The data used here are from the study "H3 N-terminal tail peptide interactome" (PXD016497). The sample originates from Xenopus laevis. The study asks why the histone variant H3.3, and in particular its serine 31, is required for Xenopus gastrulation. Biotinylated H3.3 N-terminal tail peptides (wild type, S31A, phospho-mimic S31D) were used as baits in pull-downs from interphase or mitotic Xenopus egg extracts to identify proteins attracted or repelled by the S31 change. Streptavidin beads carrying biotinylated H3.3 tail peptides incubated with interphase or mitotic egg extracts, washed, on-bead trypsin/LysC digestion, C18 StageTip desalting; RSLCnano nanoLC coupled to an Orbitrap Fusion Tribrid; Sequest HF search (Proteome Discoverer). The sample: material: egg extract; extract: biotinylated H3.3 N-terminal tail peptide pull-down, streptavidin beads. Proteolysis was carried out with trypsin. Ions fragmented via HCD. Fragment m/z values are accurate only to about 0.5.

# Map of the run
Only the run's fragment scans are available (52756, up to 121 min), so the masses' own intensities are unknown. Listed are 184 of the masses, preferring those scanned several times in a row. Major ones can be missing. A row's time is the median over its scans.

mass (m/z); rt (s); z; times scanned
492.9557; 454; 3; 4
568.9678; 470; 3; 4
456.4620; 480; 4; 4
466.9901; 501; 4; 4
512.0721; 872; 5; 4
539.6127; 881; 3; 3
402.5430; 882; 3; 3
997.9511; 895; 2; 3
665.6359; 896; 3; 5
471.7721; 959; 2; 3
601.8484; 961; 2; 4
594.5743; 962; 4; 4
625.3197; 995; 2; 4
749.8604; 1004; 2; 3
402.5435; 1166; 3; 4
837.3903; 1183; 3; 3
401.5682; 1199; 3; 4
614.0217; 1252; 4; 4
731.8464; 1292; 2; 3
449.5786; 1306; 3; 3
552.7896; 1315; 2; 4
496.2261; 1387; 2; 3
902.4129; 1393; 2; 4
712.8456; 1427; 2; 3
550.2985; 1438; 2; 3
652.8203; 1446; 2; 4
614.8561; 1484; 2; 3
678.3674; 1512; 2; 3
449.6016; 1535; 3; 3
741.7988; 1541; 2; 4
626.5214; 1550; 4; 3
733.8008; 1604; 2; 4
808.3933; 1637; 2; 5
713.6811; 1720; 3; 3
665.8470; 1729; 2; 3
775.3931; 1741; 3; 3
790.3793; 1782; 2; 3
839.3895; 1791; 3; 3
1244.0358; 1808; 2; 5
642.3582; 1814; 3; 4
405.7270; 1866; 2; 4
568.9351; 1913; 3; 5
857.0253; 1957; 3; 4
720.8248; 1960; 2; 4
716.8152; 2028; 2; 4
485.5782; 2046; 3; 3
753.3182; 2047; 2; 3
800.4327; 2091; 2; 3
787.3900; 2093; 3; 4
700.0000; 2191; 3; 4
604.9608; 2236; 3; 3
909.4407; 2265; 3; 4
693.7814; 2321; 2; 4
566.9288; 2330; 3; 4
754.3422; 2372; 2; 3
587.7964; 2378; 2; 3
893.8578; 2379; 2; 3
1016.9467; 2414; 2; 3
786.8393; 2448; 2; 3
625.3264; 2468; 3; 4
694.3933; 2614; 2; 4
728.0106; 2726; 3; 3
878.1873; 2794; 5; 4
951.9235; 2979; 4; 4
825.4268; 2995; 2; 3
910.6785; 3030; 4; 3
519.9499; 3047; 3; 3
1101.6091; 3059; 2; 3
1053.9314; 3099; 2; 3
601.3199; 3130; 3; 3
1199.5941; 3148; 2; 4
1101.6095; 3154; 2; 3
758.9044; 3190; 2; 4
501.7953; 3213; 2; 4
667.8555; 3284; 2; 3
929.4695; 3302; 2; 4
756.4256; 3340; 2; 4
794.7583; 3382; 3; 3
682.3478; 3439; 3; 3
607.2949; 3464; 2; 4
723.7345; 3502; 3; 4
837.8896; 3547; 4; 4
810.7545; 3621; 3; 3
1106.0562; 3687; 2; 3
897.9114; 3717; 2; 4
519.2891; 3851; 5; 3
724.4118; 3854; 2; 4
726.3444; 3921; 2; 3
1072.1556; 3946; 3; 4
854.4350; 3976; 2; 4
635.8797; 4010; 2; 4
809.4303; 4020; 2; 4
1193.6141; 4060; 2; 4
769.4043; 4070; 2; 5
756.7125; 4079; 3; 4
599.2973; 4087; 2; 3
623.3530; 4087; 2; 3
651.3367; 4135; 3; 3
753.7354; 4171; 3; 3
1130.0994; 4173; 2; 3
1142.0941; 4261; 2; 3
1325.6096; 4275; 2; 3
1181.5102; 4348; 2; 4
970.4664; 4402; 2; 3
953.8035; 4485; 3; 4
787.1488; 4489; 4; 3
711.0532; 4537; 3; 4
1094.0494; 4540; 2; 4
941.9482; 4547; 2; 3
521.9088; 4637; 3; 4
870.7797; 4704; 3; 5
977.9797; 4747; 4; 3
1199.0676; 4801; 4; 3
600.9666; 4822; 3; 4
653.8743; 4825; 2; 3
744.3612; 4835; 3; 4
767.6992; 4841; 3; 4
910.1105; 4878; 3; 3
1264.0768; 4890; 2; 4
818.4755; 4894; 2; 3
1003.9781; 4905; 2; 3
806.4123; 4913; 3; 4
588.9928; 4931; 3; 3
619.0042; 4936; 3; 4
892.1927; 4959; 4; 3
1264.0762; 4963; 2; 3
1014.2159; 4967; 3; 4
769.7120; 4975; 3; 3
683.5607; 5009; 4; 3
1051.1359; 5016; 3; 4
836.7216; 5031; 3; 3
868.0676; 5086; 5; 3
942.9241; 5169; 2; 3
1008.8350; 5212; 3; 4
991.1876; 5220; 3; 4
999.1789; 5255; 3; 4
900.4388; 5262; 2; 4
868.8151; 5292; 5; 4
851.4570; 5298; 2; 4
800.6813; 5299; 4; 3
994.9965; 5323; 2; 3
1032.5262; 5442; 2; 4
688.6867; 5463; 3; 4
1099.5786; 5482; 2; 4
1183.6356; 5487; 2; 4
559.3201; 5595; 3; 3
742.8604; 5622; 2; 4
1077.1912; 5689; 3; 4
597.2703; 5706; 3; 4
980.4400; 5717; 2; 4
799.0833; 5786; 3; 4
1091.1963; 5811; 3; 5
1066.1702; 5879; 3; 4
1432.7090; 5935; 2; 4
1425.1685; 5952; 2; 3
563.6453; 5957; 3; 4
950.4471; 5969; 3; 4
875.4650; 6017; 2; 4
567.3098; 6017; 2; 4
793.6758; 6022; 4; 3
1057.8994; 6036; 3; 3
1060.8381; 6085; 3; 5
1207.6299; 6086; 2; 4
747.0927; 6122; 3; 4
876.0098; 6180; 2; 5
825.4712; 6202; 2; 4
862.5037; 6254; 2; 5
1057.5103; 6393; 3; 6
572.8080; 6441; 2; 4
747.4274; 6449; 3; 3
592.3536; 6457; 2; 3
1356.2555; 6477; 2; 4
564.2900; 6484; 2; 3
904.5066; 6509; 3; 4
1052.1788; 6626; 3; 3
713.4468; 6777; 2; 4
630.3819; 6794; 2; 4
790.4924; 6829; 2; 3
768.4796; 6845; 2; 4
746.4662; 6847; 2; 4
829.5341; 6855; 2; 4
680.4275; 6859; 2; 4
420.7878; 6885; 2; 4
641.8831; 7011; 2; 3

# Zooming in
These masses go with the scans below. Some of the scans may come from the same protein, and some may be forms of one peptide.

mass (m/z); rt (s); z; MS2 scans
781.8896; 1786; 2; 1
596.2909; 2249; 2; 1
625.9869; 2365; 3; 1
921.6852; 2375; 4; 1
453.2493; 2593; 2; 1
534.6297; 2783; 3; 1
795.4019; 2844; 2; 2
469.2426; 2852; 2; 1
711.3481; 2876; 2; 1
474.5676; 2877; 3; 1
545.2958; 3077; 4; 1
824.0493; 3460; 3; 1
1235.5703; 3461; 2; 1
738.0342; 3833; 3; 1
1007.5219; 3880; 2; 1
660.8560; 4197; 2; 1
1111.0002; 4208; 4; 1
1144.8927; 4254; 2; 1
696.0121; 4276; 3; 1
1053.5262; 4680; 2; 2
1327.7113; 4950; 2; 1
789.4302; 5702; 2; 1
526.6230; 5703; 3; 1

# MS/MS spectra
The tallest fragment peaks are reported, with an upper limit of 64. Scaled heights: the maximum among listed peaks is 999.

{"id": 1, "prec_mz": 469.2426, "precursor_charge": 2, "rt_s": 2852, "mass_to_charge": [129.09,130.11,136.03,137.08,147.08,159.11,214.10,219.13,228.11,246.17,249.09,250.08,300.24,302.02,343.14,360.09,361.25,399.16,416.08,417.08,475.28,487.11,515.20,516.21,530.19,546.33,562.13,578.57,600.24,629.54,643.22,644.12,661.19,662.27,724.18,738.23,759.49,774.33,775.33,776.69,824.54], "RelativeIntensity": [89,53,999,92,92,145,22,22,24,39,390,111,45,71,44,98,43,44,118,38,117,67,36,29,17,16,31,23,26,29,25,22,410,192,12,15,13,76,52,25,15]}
Annotated peaks: 129.09 is y1-H2O; 147.08 is y1; 159.11 is W immonium; 228.11 is y2-H2O; 246.17 is y2; 249.09 is a2; 343.14 is y3-NH3; 360.09 is y3; 475.28 is y4; 643.22 is y5-H2O; 661.19 is y5; 662.27 is y5 isotope
Assignment: YLWDNVK (high)

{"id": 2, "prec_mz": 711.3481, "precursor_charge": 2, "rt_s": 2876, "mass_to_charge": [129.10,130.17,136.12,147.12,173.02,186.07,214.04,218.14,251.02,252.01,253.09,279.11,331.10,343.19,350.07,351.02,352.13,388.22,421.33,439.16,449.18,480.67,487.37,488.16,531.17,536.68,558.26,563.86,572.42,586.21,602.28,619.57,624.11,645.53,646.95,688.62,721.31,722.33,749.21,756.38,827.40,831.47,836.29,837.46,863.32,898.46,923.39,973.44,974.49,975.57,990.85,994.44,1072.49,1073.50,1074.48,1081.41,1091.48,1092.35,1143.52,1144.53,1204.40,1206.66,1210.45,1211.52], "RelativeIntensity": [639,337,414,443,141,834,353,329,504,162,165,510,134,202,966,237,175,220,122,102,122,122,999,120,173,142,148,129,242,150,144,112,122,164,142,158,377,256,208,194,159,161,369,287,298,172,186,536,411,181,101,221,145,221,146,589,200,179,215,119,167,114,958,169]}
Annotated peaks: 129.10 is y1-H2O; 147.12 is y1; 218.14 is y2; 251.02 is a2; 279.11 is b2; 331.10 is y3; 350.07 is b3; 351.02 is b3 isotope; 388.22 is y4; 449.18 is b4; 487.37 is y9 2+; 558.26 is a5; 572.42 is y11 2+; 586.21 is b5; 721.31 is y7; 836.29 is y8; 973.44 is y9; 974.49 is y9 isotope; 1072.49 is y10; 1073.50 is b10-H2O; 1074.48 is b10-H2O isotope; 1091.48 is b10; 1143.52 is y11; 1144.53 is y11 isotope; 1204.40 is b11
Assignment: MFAVHDGFEGLAK (high)

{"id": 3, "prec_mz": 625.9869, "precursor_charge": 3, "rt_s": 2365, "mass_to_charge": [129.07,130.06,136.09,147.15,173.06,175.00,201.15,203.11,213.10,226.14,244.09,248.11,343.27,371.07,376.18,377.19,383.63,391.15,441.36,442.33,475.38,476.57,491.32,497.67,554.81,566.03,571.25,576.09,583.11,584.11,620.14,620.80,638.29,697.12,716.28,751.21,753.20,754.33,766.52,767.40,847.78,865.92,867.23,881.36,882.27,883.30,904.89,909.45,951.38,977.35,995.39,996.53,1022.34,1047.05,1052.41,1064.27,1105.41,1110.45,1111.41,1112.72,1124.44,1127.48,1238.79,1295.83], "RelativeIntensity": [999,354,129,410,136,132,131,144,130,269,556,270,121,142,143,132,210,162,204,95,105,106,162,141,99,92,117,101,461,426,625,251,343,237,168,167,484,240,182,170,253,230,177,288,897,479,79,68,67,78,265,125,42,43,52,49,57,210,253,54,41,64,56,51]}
Annotated peaks: 129.07 is y1-H2O; 147.15 is y1; 248.11 is y2; 371.07 is b3; 376.18 is y3; 383.63 is y6 2+; 441.36 is y7 2+ or b8 2+; 491.32 is y4; 497.67 is y8 2+; 554.81 is y14 3+; 583.11 is b5; 638.29 is y5; 751.21 is b13 2+; 753.20 is b7 or y13 2+; 766.52 is y6; 865.92 is b15 2+; 881.36 is y7; 882.27 is b8; 883.30 is b8 isotope; 995.39 is b9; 996.53 is b9 isotope; 1105.41 is y9-H2O; 1110.45 is b10
Assignment: (ac)-GDRPDLGEIDKFDKTK (high)

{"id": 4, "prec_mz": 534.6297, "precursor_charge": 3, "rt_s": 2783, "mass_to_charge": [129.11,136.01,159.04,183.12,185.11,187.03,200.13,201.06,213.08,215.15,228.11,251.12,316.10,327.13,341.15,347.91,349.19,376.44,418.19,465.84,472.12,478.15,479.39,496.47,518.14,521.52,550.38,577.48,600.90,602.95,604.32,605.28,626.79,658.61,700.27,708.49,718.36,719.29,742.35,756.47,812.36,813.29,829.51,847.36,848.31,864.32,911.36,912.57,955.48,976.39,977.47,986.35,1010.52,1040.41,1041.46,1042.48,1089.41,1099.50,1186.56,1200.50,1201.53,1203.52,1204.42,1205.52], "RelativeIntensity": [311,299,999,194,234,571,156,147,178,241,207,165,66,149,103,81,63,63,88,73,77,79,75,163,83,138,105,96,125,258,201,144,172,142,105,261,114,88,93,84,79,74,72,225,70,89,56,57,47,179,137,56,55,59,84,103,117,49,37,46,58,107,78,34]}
Annotated peaks: 129.11 is y1-H2O; 159.04 is a2; 187.03 is b2; 316.10 is y5 2+; 518.14 is y4; 658.61 is y11 2+; 708.49 is y12 2+; 718.36 is y6; 847.36 is y7; 848.31 is y7 isotope; 976.39 is y8; 977.47 is y8 isotope; 1089.41 is y9; 1186.56 is y10-NH3; 1203.52 is y10; 1204.42 is y10 isotope
Assignment: SVVLNLEESLNKEK (high)

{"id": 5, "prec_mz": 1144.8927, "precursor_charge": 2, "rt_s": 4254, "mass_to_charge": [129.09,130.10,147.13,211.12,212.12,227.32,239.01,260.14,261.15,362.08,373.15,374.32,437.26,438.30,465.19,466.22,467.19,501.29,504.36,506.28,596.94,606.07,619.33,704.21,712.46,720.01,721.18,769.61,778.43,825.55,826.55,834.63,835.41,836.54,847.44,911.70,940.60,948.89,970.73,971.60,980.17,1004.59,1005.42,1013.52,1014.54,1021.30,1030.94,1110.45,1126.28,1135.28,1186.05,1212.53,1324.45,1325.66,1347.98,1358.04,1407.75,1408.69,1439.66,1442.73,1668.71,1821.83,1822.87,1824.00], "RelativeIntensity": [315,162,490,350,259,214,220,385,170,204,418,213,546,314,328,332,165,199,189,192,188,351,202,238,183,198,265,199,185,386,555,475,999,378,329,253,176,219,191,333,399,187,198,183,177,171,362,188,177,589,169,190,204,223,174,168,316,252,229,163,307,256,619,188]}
Annotated peaks: none
Assignment: not identified

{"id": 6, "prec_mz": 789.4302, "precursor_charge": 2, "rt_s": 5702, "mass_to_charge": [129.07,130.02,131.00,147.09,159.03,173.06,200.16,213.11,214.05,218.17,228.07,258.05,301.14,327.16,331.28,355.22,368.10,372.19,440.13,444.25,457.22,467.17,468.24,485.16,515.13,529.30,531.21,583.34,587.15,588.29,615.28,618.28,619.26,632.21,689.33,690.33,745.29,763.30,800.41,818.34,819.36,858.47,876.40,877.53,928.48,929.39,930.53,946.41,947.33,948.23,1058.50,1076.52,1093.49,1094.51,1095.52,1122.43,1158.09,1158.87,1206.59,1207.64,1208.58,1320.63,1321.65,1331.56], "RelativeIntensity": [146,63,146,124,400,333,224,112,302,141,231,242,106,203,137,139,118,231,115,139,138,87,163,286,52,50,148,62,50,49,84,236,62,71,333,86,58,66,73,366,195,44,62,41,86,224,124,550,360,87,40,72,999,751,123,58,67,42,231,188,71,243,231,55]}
Annotated peaks: 129.07 is y1-H2O; 131.00 is a2; 147.09 is y1; 159.03 is b2; 218.17 is y2; 258.05 is b3; 331.28 is y3; 355.22 is b4-NH3; 372.19 is b4; 444.25 is y4; 457.22 is a5; 467.17 is b5-H2O; 468.24 is b5-NH3; 485.16 is b5; 531.21 is y5; 615.28 is b6-NH3; 618.28 is y6; 619.26 is y6 isotope; 632.21 is b6; 689.33 is y7; 690.33 is y7 isotope; 800.41 is y8-H2O; 818.34 is y8; 819.36 is y8 isotope; 928.48 is y9-H2O; 929.39 is y9-NH3; 930.53 is y9-NH3 isotope; 946.41 is y9; 947.33 is y9 isotope; 1076.52 is y10-NH3; 1093.49 is y10; 1094.51 is y10 isotope; 1206.59 is y11; 1207.64 is y11 isotope; 1320.63 is y12; 1321.65 is y12 isotope
Assignment: SAVNLFQEASSLLAK (high)

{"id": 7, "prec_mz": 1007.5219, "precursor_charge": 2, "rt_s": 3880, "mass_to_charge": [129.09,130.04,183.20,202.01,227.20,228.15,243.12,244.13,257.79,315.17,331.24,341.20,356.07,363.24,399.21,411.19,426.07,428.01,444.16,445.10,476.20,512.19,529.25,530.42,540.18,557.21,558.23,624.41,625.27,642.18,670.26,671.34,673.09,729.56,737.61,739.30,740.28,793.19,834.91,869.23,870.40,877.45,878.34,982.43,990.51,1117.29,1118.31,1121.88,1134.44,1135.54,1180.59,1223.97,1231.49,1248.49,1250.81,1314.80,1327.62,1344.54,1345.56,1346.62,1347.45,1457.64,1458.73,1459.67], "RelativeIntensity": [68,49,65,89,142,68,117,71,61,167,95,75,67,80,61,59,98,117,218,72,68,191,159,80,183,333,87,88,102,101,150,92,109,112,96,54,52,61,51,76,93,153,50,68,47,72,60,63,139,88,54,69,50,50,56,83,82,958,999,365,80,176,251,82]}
Annotated peaks: 129.09 is y1-H2O; 243.12 is b2; 363.24 is y3; 426.07 is b4-H2O; 444.16 is b4; 445.10 is b4 isotope; 476.20 is y4; 529.25 is a5; 540.18 is b5-NH3; 557.21 is b5; 558.23 is b5 isotope; 624.41 is y11 2+; 670.26 is b6; 673.09 is y12 2+; 729.56 is y13 2+; 739.30 is a7; 877.45 is y8 or y16-H2O 2+; 990.51 is b9-H2O; 1134.44 is y10; 1135.54 is y10 isotope; 1327.62 is y12-NH3; 1344.54 is y12; 1345.56 is y12 isotope; 1457.64 is y13
Assignment: LESNILPLQESNAELSEK (high)

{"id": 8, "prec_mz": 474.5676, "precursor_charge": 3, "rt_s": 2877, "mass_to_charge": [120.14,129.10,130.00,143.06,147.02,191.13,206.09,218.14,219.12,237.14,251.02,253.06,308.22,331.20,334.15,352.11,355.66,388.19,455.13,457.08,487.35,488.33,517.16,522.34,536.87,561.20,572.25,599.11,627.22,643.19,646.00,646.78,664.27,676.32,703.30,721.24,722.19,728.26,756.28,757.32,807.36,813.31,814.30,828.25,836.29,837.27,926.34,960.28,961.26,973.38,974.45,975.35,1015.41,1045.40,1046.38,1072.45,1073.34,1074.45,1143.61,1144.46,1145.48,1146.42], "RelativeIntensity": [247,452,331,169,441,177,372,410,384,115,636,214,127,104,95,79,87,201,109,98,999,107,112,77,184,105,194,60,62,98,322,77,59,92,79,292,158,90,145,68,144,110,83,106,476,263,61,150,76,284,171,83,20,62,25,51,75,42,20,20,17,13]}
The same neutral mass as scan 2, at another charge and at about the same time. Recurring here: scan 2's y4, y7, y8, y9, y9 2+, y10, y11 and y11 2+.
Annotated peaks: 120.14 is F immonium; 129.10 is y1-H2O; 147.02 is y1; 218.14 is y2; 251.02 is a2; 331.20 is y3; 388.19 is y4; 487.35 is y9 2+; 517.16 is y5; 536.87 is y10 2+; 572.25 is y11 2+; 646.00 is y12 2+; 664.27 is y6; 703.30 is y7-H2O; 721.24 is y7; 722.19 is y7 isotope; 836.29 is y8; 837.27 is y8 isotope; 973.38 is y9; 974.45 is y9 isotope; 1072.45 is y10; 1073.34 is b10-H2O; 1074.45 is b10-H2O isotope; 1143.61 is y11
Assignment: MFAVHDGFEGLAK (high)

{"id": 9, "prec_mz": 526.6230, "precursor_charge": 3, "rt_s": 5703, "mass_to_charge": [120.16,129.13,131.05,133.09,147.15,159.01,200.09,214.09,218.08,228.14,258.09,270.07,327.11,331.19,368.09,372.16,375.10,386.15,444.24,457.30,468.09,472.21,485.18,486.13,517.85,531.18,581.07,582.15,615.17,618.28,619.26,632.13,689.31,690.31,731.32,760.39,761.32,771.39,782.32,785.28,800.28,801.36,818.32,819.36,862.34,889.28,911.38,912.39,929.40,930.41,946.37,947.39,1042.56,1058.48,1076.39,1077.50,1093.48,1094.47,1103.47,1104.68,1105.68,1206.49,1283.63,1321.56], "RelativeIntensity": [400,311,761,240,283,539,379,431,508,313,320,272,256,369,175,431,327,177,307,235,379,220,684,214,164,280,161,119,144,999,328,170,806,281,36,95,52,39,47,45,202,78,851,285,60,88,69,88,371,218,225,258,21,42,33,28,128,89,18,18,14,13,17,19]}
Same neutral mass as scan 6, in a different charge state and at about the same time. Shared peaks include scan 6's y3, y4, y5, y6, y7, y8, y9 and y10.
Annotated peaks: 120.16 is F immonium; 129.13 is y1-H2O; 131.05 is a2; 147.15 is y1; 159.01 is b2; 200.09 is y2-H2O; 218.08 is y2; 258.09 is b3; 331.19 is y3; 372.16 is b4; 444.24 is y4; 457.30 is a5; 472.21 is b9-H2O 2+ or b9-NH3 2+; 485.18 is b5; 486.13 is b5 isotope; 531.18 is y5; 615.17 is b6-NH3 or b12-H2O 2+; 618.28 is y6; 619.26 is y6 isotope; 632.13 is b6; 689.31 is y7; 690.31 is y7 isotope; 760.39 is b7; 761.32 is b7 isotope; 818.32 is y8; 819.36 is y8 isotope; 889.28 is b8; 946.37 is y9; 1093.48 is y10; 1094.47 is y10 isotope
Assignment: SAVNLFQEASSLLAK (high)

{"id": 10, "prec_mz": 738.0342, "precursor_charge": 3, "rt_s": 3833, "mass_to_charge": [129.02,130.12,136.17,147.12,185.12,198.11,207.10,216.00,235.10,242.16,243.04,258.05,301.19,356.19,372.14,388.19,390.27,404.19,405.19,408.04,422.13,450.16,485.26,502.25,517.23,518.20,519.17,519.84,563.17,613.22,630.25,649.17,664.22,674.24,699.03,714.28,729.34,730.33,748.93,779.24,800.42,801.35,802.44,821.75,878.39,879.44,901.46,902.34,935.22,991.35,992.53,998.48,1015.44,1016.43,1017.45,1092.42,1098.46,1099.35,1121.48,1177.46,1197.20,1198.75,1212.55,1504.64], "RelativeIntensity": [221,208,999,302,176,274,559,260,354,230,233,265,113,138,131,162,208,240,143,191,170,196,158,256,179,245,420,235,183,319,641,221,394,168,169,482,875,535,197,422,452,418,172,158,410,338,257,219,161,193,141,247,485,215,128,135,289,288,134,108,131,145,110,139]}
Annotated peaks: 129.02 is y1-H2O; 136.17 is Y immonium; 147.12 is y1; 207.10 is a2; 235.10 is b2; 258.05 is y2-NH3; 388.19 is y3; 422.13 is a5; 450.16 is b5; 485.26 is y4-NH3; 502.25 is y4; 563.17 is b6; 630.25 is y5; 674.24 is b7-NH3; 729.34 is y6; 730.33 is y6 isotope; 800.42 is y7; 901.46 is y8; 998.48 is y9-NH3; 1015.44 is y9; 1016.43 is y9 isotope; 1098.46 is b10; 1212.55 is y11-NH3; 1504.64 is y13-NH3
Assignment: YAGSALQYEDVNTAVQNLQK (high)

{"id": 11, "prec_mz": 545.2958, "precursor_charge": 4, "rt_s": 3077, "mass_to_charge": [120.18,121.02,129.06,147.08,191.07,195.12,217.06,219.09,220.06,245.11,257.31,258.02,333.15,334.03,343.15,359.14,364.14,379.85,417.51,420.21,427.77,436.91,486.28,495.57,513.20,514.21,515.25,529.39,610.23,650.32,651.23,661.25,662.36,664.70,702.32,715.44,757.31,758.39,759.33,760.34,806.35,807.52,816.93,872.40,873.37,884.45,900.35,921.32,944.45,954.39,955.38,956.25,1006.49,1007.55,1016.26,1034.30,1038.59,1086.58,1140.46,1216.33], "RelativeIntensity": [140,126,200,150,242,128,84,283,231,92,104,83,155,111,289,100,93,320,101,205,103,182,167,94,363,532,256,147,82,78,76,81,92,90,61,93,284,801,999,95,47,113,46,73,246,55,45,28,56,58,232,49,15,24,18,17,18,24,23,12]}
Annotated peaks: 120.18 is F immonium; 245.11 is y2-NH3; 364.14 is b6 2+; 436.91 is y7 2+; 662.36 is y5; 759.33 is y6; 760.34 is y6 isotope; 872.40 is y7
Assignment: SLFHQNQIQPLLPM(ox)PRSR (low)

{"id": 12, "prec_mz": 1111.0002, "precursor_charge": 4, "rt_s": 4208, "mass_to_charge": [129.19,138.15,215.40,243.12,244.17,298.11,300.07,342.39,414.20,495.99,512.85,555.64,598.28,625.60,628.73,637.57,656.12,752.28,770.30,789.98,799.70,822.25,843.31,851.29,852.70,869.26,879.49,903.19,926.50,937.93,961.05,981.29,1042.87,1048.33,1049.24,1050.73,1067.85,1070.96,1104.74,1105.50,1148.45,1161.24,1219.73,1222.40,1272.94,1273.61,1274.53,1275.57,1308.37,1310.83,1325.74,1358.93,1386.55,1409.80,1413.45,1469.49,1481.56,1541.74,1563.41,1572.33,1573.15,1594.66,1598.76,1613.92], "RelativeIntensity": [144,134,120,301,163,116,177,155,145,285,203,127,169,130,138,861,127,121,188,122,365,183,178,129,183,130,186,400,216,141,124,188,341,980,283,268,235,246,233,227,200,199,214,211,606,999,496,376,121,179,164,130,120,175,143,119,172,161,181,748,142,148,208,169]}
Annotated peaks: 243.12 is b2; 414.20 is b4; 637.57 is y11 2+; 1050.73 is y18 2+; 1272.94 is y34 3+; 1273.61 is y11; 1274.53 is y11 isotope; 1386.55 is y12; 1572.33 is y27 2+; 1598.76 is y14
Assignment: LENGVLGNALEGMPEDDEEEAEKEEDPN(deam)IPSADNLDEKER (low); alternatively LENGVLGNALEGMPEDDEEEAEKEEDPNIPSADNLDEKER at M+1 (very low)

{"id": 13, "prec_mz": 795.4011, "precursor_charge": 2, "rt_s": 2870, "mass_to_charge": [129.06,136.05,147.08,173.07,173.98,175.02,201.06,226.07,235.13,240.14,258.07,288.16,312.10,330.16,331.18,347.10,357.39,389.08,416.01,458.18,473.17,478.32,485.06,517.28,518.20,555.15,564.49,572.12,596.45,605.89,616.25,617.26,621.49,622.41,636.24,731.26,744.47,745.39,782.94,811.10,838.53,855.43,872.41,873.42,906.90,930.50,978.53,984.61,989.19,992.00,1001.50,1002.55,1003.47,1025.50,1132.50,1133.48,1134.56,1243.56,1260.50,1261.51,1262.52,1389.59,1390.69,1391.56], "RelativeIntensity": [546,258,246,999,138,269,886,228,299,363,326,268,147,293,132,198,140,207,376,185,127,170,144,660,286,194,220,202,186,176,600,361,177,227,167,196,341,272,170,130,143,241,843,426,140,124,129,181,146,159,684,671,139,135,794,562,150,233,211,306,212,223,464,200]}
Annotated peaks: 173.07 is a2; 175.02 is y1; 201.06 is b2; 288.16 is y2; 312.10 is b3-H2O; 330.16 is b3; 458.18 is b4; 517.28 is y4; 518.20 is y4 isotope; 572.12 is b5-NH3; 616.25 is y5; 744.47 is y6; 855.43 is y7-NH3; 872.41 is y7; 873.42 is y7 isotope; 1001.50 is y8; 1132.50 is y9; 1133.48 is y9 isotope; 1243.56 is y10-NH3; 1260.50 is y10; 1389.59 is y11
Assignment: TVEQMEQQVTQLR (high)

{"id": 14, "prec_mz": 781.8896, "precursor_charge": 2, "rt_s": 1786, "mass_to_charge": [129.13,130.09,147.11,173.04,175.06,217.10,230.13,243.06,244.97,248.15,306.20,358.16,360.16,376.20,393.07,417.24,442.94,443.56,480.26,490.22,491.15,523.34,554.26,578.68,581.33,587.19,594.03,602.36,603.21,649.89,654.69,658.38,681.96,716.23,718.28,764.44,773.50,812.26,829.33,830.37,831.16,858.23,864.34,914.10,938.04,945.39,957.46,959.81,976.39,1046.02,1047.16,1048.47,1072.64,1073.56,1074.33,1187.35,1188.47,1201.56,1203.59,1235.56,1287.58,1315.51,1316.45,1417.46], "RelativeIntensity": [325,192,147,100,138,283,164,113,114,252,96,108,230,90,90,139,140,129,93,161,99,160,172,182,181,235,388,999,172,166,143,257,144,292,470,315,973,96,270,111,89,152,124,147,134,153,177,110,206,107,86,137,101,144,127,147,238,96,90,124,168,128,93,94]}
Annotated peaks: 129.13 is y1-H2O; 147.11 is y1; 217.10 is a2; 230.13 is y2-H2O; 244.97 is b2; 248.15 is y2; 358.16 is y3-H2O; 360.16 is b3; 376.20 is y3; 490.22 is y4; 587.19 is b5; 602.36 is y10 2+; 658.38 is b11 2+; 716.23 is b6-H2O; 829.33 is y7; 830.37 is y7 isotope; 945.39 is b8; 976.39 is y8; 1073.56 is b9; 1203.59 is y10; 1287.58 is a11; 1315.51 is b11; 1316.45 is b11 isotope
Assignment: PFDARFPNQNQTK (high)

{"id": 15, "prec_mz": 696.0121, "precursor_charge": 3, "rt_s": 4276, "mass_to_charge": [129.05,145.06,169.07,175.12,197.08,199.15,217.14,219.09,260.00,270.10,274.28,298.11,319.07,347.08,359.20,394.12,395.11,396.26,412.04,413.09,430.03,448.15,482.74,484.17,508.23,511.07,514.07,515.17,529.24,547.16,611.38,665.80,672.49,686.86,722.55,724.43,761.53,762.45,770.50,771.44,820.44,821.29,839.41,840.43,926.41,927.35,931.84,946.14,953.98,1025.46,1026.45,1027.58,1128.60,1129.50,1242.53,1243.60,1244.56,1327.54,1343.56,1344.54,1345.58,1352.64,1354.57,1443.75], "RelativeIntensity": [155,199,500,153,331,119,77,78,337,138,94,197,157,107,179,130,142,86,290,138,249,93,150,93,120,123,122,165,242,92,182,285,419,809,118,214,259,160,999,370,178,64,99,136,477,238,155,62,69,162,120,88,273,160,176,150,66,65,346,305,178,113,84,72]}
Annotated peaks: 145.06 is b2; 175.12 is y1; 260.00 is b3; 274.28 is y2 or b6 2+; 319.07 is a4; 347.08 is b4; 430.03 is b5-H2O; 448.15 is b5; 514.07 is y14 3+; 529.24 is b6-H2O; 547.16 is b6; 611.38 is y5; 672.49 is y12 2+; 724.43 is y6; 761.53 is y14-H2O 2+; 770.50 is y14 2+; 839.41 is y7; 926.41 is y8; 927.35 is y8 isotope; 1025.46 is y9; 1026.45 is y9 isotope; 1128.60 is y10; 1129.50 is y10 isotope; 1242.53 is y11; 1243.60 is y11 isotope; 1343.56 is y12; 1344.54 is y12 isotope
Assignment: SGDSTVPVTNCVSDISHLVR (high)

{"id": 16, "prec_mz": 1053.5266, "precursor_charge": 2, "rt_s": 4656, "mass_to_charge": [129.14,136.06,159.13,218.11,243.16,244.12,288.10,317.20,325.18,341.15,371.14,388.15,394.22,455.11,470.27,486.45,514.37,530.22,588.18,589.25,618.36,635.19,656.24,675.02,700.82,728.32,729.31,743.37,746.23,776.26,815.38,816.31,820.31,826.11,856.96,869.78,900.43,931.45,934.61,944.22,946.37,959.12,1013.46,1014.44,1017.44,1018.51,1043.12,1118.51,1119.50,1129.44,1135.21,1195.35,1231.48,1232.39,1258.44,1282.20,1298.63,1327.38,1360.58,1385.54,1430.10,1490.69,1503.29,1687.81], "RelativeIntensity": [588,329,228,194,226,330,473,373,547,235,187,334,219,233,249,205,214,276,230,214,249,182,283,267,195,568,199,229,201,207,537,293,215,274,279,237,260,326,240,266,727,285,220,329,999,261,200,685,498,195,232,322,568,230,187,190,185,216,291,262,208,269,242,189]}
Annotated peaks: 129.14 is a2 or y1-H2O; 218.11 is y2; 288.10 is b3; 317.20 is y3; 371.14 is y4-NH3; 388.15 is y4; 470.27 is b5-H2O; 530.22 is y6; 728.32 is y8; 729.31 is y8 isotope; 746.23 is b7; 815.38 is y9; 816.31 is y9 isotope; 946.37 is y10; 1017.44 is y11; 1018.51 is y11 isotope; 1118.51 is y12; 1119.50 is y12 isotope; 1231.48 is y13; 1232.39 is y13 isotope; 1360.58 is y14; 1687.81 is y17-H2O
Assignment: GVMLSEEELTAMSPTAAAVAK (high)

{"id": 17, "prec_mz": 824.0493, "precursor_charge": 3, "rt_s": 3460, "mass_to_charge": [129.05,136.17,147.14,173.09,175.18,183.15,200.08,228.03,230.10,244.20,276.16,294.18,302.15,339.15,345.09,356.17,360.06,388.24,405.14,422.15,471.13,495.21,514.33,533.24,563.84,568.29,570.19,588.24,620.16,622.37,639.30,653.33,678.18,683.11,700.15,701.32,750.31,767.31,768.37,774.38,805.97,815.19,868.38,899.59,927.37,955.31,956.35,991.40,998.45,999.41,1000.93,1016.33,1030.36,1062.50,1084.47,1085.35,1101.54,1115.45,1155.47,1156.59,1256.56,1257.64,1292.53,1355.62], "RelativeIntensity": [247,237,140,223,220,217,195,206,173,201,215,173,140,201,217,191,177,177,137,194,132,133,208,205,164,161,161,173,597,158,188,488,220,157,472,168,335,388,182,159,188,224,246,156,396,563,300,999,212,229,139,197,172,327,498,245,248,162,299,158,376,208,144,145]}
Annotated peaks: 175.18 is y1; 230.10 is a3; 276.16 is y2; 345.09 is b4; 405.14 is y3; 533.24 is y4; 570.19 is b6-NH3; 620.16 is y5; 678.18 is y12 2+; 700.15 is b7; 701.32 is b7 isotope; 750.31 is y6-NH3; 767.31 is y6; 768.37 is y6 isotope; 868.38 is y7; 955.31 is y8; 956.35 is y8 isotope; 998.45 is b11-H2O; 999.41 is y19 2+ or b11-NH3; 1016.33 is b11; 1084.47 is y9; 1085.35 is y9 isotope; 1115.45 is b12; 1155.47 is y10; 1156.59 is y10 isotope; 1256.56 is y11; 1257.64 is y11 isotope; 1355.62 is y12
Assignment: AADSQNIGDSGVVTAESTFSQETR (high)

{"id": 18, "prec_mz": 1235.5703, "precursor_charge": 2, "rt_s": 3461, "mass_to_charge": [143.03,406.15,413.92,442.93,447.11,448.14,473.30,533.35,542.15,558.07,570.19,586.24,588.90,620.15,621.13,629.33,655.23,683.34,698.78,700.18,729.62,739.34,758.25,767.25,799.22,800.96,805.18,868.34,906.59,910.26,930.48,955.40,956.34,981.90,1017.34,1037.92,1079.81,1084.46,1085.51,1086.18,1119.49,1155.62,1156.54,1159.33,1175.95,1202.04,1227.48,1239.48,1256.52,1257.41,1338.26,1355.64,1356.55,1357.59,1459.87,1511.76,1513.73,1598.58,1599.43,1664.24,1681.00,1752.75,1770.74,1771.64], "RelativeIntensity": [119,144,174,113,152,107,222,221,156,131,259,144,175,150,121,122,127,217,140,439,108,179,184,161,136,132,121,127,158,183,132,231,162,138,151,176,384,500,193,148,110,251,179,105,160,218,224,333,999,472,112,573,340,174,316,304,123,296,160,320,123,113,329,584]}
The same neutral mass as scan 17, at another charge and at about the same time. The peaks in common include scan 17's y5, y6, y7, y8, y9, y10, y11 and y12.
Annotated peaks: 143.03 is b2; 473.30 is b5; 533.35 is y4; 570.19 is b6-NH3; 620.15 is y5; 683.34 is b7-NH3; 700.18 is b7; 739.34 is b8-H2O; 767.25 is y6; 868.34 is y7; 955.40 is y8; 956.34 is y8 isotope; 1084.46 is y9; 1085.51 is y9 isotope; 1155.62 is y10; 1156.54 is y10 isotope; 1239.48 is y11-NH3; 1256.52 is y11; 1257.41 is y11 isotope; 1355.64 is y12; 1356.55 is y12 isotope; 1511.76 is y14; 1598.58 is y15; 1599.43 is y15 isotope; 1752.75 is y17-H2O; 1770.74 is y17
Assignment: AADSQNIGDSGVVTAESTFSQETR (high)

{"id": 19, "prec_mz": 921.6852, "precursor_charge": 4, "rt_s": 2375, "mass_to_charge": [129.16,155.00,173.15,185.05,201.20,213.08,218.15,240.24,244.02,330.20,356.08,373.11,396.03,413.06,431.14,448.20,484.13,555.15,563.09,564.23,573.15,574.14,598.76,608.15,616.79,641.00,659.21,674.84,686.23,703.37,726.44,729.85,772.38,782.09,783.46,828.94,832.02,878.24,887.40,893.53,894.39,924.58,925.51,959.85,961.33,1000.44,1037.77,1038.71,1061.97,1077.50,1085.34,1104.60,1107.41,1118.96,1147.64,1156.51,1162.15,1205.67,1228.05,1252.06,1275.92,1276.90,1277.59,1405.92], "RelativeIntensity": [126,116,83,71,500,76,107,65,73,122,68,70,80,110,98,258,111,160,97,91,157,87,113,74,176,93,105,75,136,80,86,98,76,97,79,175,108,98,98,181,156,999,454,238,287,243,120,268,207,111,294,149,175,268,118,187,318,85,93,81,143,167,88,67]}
Annotated peaks: 173.15 is a2; 201.20 is b2; 218.15 is y2; 330.20 is b3 or y3-NH3; 413.06 is b4-H2O; 431.14 is b4; 448.20 is y4; 484.13 is b5-H2O; 555.15 is b6-H2O; 563.09 is y5; 573.15 is b6; 616.79 is b12 2+ or y18 3+; 659.21 is y6-NH3; 686.23 is b7; 782.09 is y15 2+; 887.40 is y8-NH3; 924.58 is y18 2+; 959.85 is y19 2+; 961.33 is y9; 1000.44 is y29 3+; 1085.34 is y32 3+; 1104.60 is y22 2+; 1118.96 is y33 3+; 1147.64 is y11; 1162.15 is y23 2+; 1276.90 is y25 2+; 1405.92 is y27 2+
Assignment: AEETAALSTEKTEDTSTAPSTSAEKADGIDIDTEAK (high)

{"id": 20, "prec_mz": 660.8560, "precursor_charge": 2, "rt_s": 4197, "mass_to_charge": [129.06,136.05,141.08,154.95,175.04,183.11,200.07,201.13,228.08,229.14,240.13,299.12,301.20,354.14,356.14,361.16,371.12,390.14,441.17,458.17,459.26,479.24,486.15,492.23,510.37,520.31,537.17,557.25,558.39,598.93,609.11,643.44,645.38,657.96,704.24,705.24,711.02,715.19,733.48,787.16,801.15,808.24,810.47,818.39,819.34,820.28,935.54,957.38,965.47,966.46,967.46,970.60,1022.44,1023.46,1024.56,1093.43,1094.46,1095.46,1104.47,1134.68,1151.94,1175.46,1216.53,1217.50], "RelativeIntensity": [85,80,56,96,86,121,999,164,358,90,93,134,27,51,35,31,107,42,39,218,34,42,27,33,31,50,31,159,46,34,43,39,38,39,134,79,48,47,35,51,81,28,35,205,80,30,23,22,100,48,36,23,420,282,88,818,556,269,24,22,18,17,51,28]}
Annotated peaks: 175.04 is y1; 200.07 is a2; 228.08 is b2; 299.12 is b3; 354.14 is y3-NH3; 356.14 is b4; 371.12 is y3; 441.17 is y4-NH3; 458.17 is y4; 459.26 is y4 isotope; 486.15 is b5-NH3; 557.25 is y5; 558.39 is y5 isotope; 704.24 is y6; 705.24 is y6 isotope; 818.39 is y7; 819.34 is y7 isotope; 965.47 is y8; 966.46 is y8 isotope; 1022.44 is y9; 1023.46 is y9 isotope; 1093.43 is y10; 1094.46 is y10 isotope
Assignment: NIAGFNFVSPVR (high)

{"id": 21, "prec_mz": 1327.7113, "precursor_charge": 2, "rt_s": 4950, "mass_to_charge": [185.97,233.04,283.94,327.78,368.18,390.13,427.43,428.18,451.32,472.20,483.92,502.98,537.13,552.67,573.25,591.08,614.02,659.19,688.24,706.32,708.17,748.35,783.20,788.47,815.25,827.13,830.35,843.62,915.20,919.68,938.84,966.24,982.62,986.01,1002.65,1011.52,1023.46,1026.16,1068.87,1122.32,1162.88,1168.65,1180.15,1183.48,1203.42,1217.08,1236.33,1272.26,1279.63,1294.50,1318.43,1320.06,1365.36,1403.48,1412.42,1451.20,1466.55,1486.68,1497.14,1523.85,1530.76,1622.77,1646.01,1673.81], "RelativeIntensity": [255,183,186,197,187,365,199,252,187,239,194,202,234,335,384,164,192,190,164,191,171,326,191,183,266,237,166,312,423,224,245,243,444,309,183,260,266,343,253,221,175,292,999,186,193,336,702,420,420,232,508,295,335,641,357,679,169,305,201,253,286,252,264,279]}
Annotated peaks: none
Assignment: none found

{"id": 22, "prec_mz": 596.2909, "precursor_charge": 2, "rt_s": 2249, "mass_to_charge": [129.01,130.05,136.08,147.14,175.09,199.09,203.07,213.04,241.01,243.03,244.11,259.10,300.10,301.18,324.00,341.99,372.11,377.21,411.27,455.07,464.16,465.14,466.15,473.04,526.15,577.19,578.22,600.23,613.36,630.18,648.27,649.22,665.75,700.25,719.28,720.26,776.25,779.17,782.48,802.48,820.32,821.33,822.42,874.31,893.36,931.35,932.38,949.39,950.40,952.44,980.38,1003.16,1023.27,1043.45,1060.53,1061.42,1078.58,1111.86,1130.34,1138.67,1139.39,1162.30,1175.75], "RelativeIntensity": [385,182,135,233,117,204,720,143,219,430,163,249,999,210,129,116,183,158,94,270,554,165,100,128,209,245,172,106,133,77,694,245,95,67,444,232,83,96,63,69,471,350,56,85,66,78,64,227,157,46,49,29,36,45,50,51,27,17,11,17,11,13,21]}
Annotated peaks: 129.01 is y1-H2O; 147.14 is y1; 243.03 is b2; 259.10 is y2-NH3; 372.11 is b3; 377.21 is y3; 455.07 is b4-H2O; 464.16 is y4; 465.14 is y4 isotope; 473.04 is b4; 526.15 is b5-H2O; 577.19 is y5; 630.18 is y6-H2O; 648.27 is y6; 649.22 is y6 isotope; 700.25 is a7; 719.28 is y7; 720.26 is y7 isotope; 802.48 is y8-H2O; 820.32 is y8; 931.35 is y9-H2O; 949.39 is y9; 950.40 is y9 isotope; 1060.53 is y10-H2O; 1061.42 is y10-NH3; 1078.58 is y10
Assignment: (ac)-AEETAALSTEK (high)

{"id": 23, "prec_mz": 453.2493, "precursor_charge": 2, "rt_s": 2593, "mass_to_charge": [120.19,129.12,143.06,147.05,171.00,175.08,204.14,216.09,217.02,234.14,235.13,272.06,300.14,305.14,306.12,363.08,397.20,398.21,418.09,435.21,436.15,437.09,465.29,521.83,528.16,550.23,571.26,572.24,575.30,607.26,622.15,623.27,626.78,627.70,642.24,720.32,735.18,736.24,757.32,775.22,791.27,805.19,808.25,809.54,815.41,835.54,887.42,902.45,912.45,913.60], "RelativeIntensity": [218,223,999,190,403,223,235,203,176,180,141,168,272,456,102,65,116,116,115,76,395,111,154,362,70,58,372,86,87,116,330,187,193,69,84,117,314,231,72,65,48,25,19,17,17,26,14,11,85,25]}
Annotated peaks: 129.12 is y1-H2O; 143.06 is a2; 147.05 is y1; 171.00 is b2; 204.14 is y2; 305.14 is y3; 418.09 is y4-H2O or y7 2+; 436.15 is y4; 437.09 is y4 isotope; 622.15 is y5; 735.18 is y6
Assignment: AVLWMTGK (high)

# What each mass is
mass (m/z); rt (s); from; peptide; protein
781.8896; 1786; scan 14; PFDARFPNQNQTK; Cytochrome c oxidase subunit (Q6NTR9)
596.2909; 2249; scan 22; (ac)-AEETAALSTEK; Histone-binding protein N1/N2 (P06180)
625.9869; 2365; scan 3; (ac)-GDRPDLGEIDKFDKTK; a variant or close relative of Uncharacterized protein (A0A974E0K3)
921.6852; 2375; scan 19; AEETAALSTEKTEDTSTAPSTSAEKADGIDIDTEAK; Histone-binding protein N1/N2 (P06180)
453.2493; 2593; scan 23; AVLWMTGK; pfkm.S
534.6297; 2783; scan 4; SVVLNLEESLNKEK; Nucleoprotein TPR (A0A974D021)
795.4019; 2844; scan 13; TVEQMEQQVTQLR; Nucleoprotein TPR (A0A974D021)
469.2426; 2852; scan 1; YLWDNVK; capns2.L
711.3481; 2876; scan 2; MFAVHDGFEGLAK; pfkm.S
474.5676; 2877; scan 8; MFAVHDGFEGLAK; pfkm.S
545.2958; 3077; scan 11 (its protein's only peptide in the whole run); SLFHQNQIQPLLPM(ox)PRSR (only a guess); rbm33.S, if the peptide is right (rests on one peptide)
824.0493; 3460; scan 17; AADSQNIGDSGVVTAESTFSQETR; Nucleoprotein TPR (A0A974D021)
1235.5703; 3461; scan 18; AADSQNIGDSGVVTAESTFSQETR; Nucleoprotein TPR (A0A974D021)
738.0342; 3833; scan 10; YAGSALQYEDVNTAVQNLQK; vta1.L
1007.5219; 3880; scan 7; LESNILPLQESNAELSEK; Nucleoprotein TPR (A0A974D021)
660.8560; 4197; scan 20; NIAGFNFVSPVR; a variant or close relative of ctsc.S
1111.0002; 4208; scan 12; LENGVLGNALEGMPEDDEEEAEKEEDPN(deam)IPSADNLDEKER (uncertain); Histone-binding protein N1/N2 (P06180), if the peptide is right
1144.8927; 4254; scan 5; unknown; -
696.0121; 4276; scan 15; SGDSTVPVTNCVSDISHLVR; Histone-binding protein N1/N2 (P06180)
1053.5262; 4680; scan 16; GVMLSEEELTAMSPTAAAVAK; Nucleoprotein TPR (A0A974D021)
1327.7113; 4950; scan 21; unknown; -
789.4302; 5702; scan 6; SAVNLFQEASSLLAK; Histone-binding protein N1/N2 (P06180)
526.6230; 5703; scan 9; SAVNLFQEASSLLAK; Histone-binding protein N1/N2 (P06180)

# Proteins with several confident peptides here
- Scans 2, 8 and 23: 2 peptides of ATP-dependent 6-phosphofructokinase (pfkm.S, Q6DD69). These scans cover residues 461-473 and 711-718 of its 808 residues.
- Scans 4, 7, 13, 16, 17 and 18: 5 peptides of Nucleoprotein TPR (XELAEV_18025631mg, A0A974D021). These scans cover residues 367-387, 966-979, 1024-1036, 1296-1313 and 2002-2025 of its 2321 residues.
- Scans 6, 9, 15, 19 and 22: 4 peptides of Histone-binding protein N1/N2 (P06180). These scans cover residues 2-37, 54-68 and 513-532 of its 590 residues. Scan 12 may belong here too.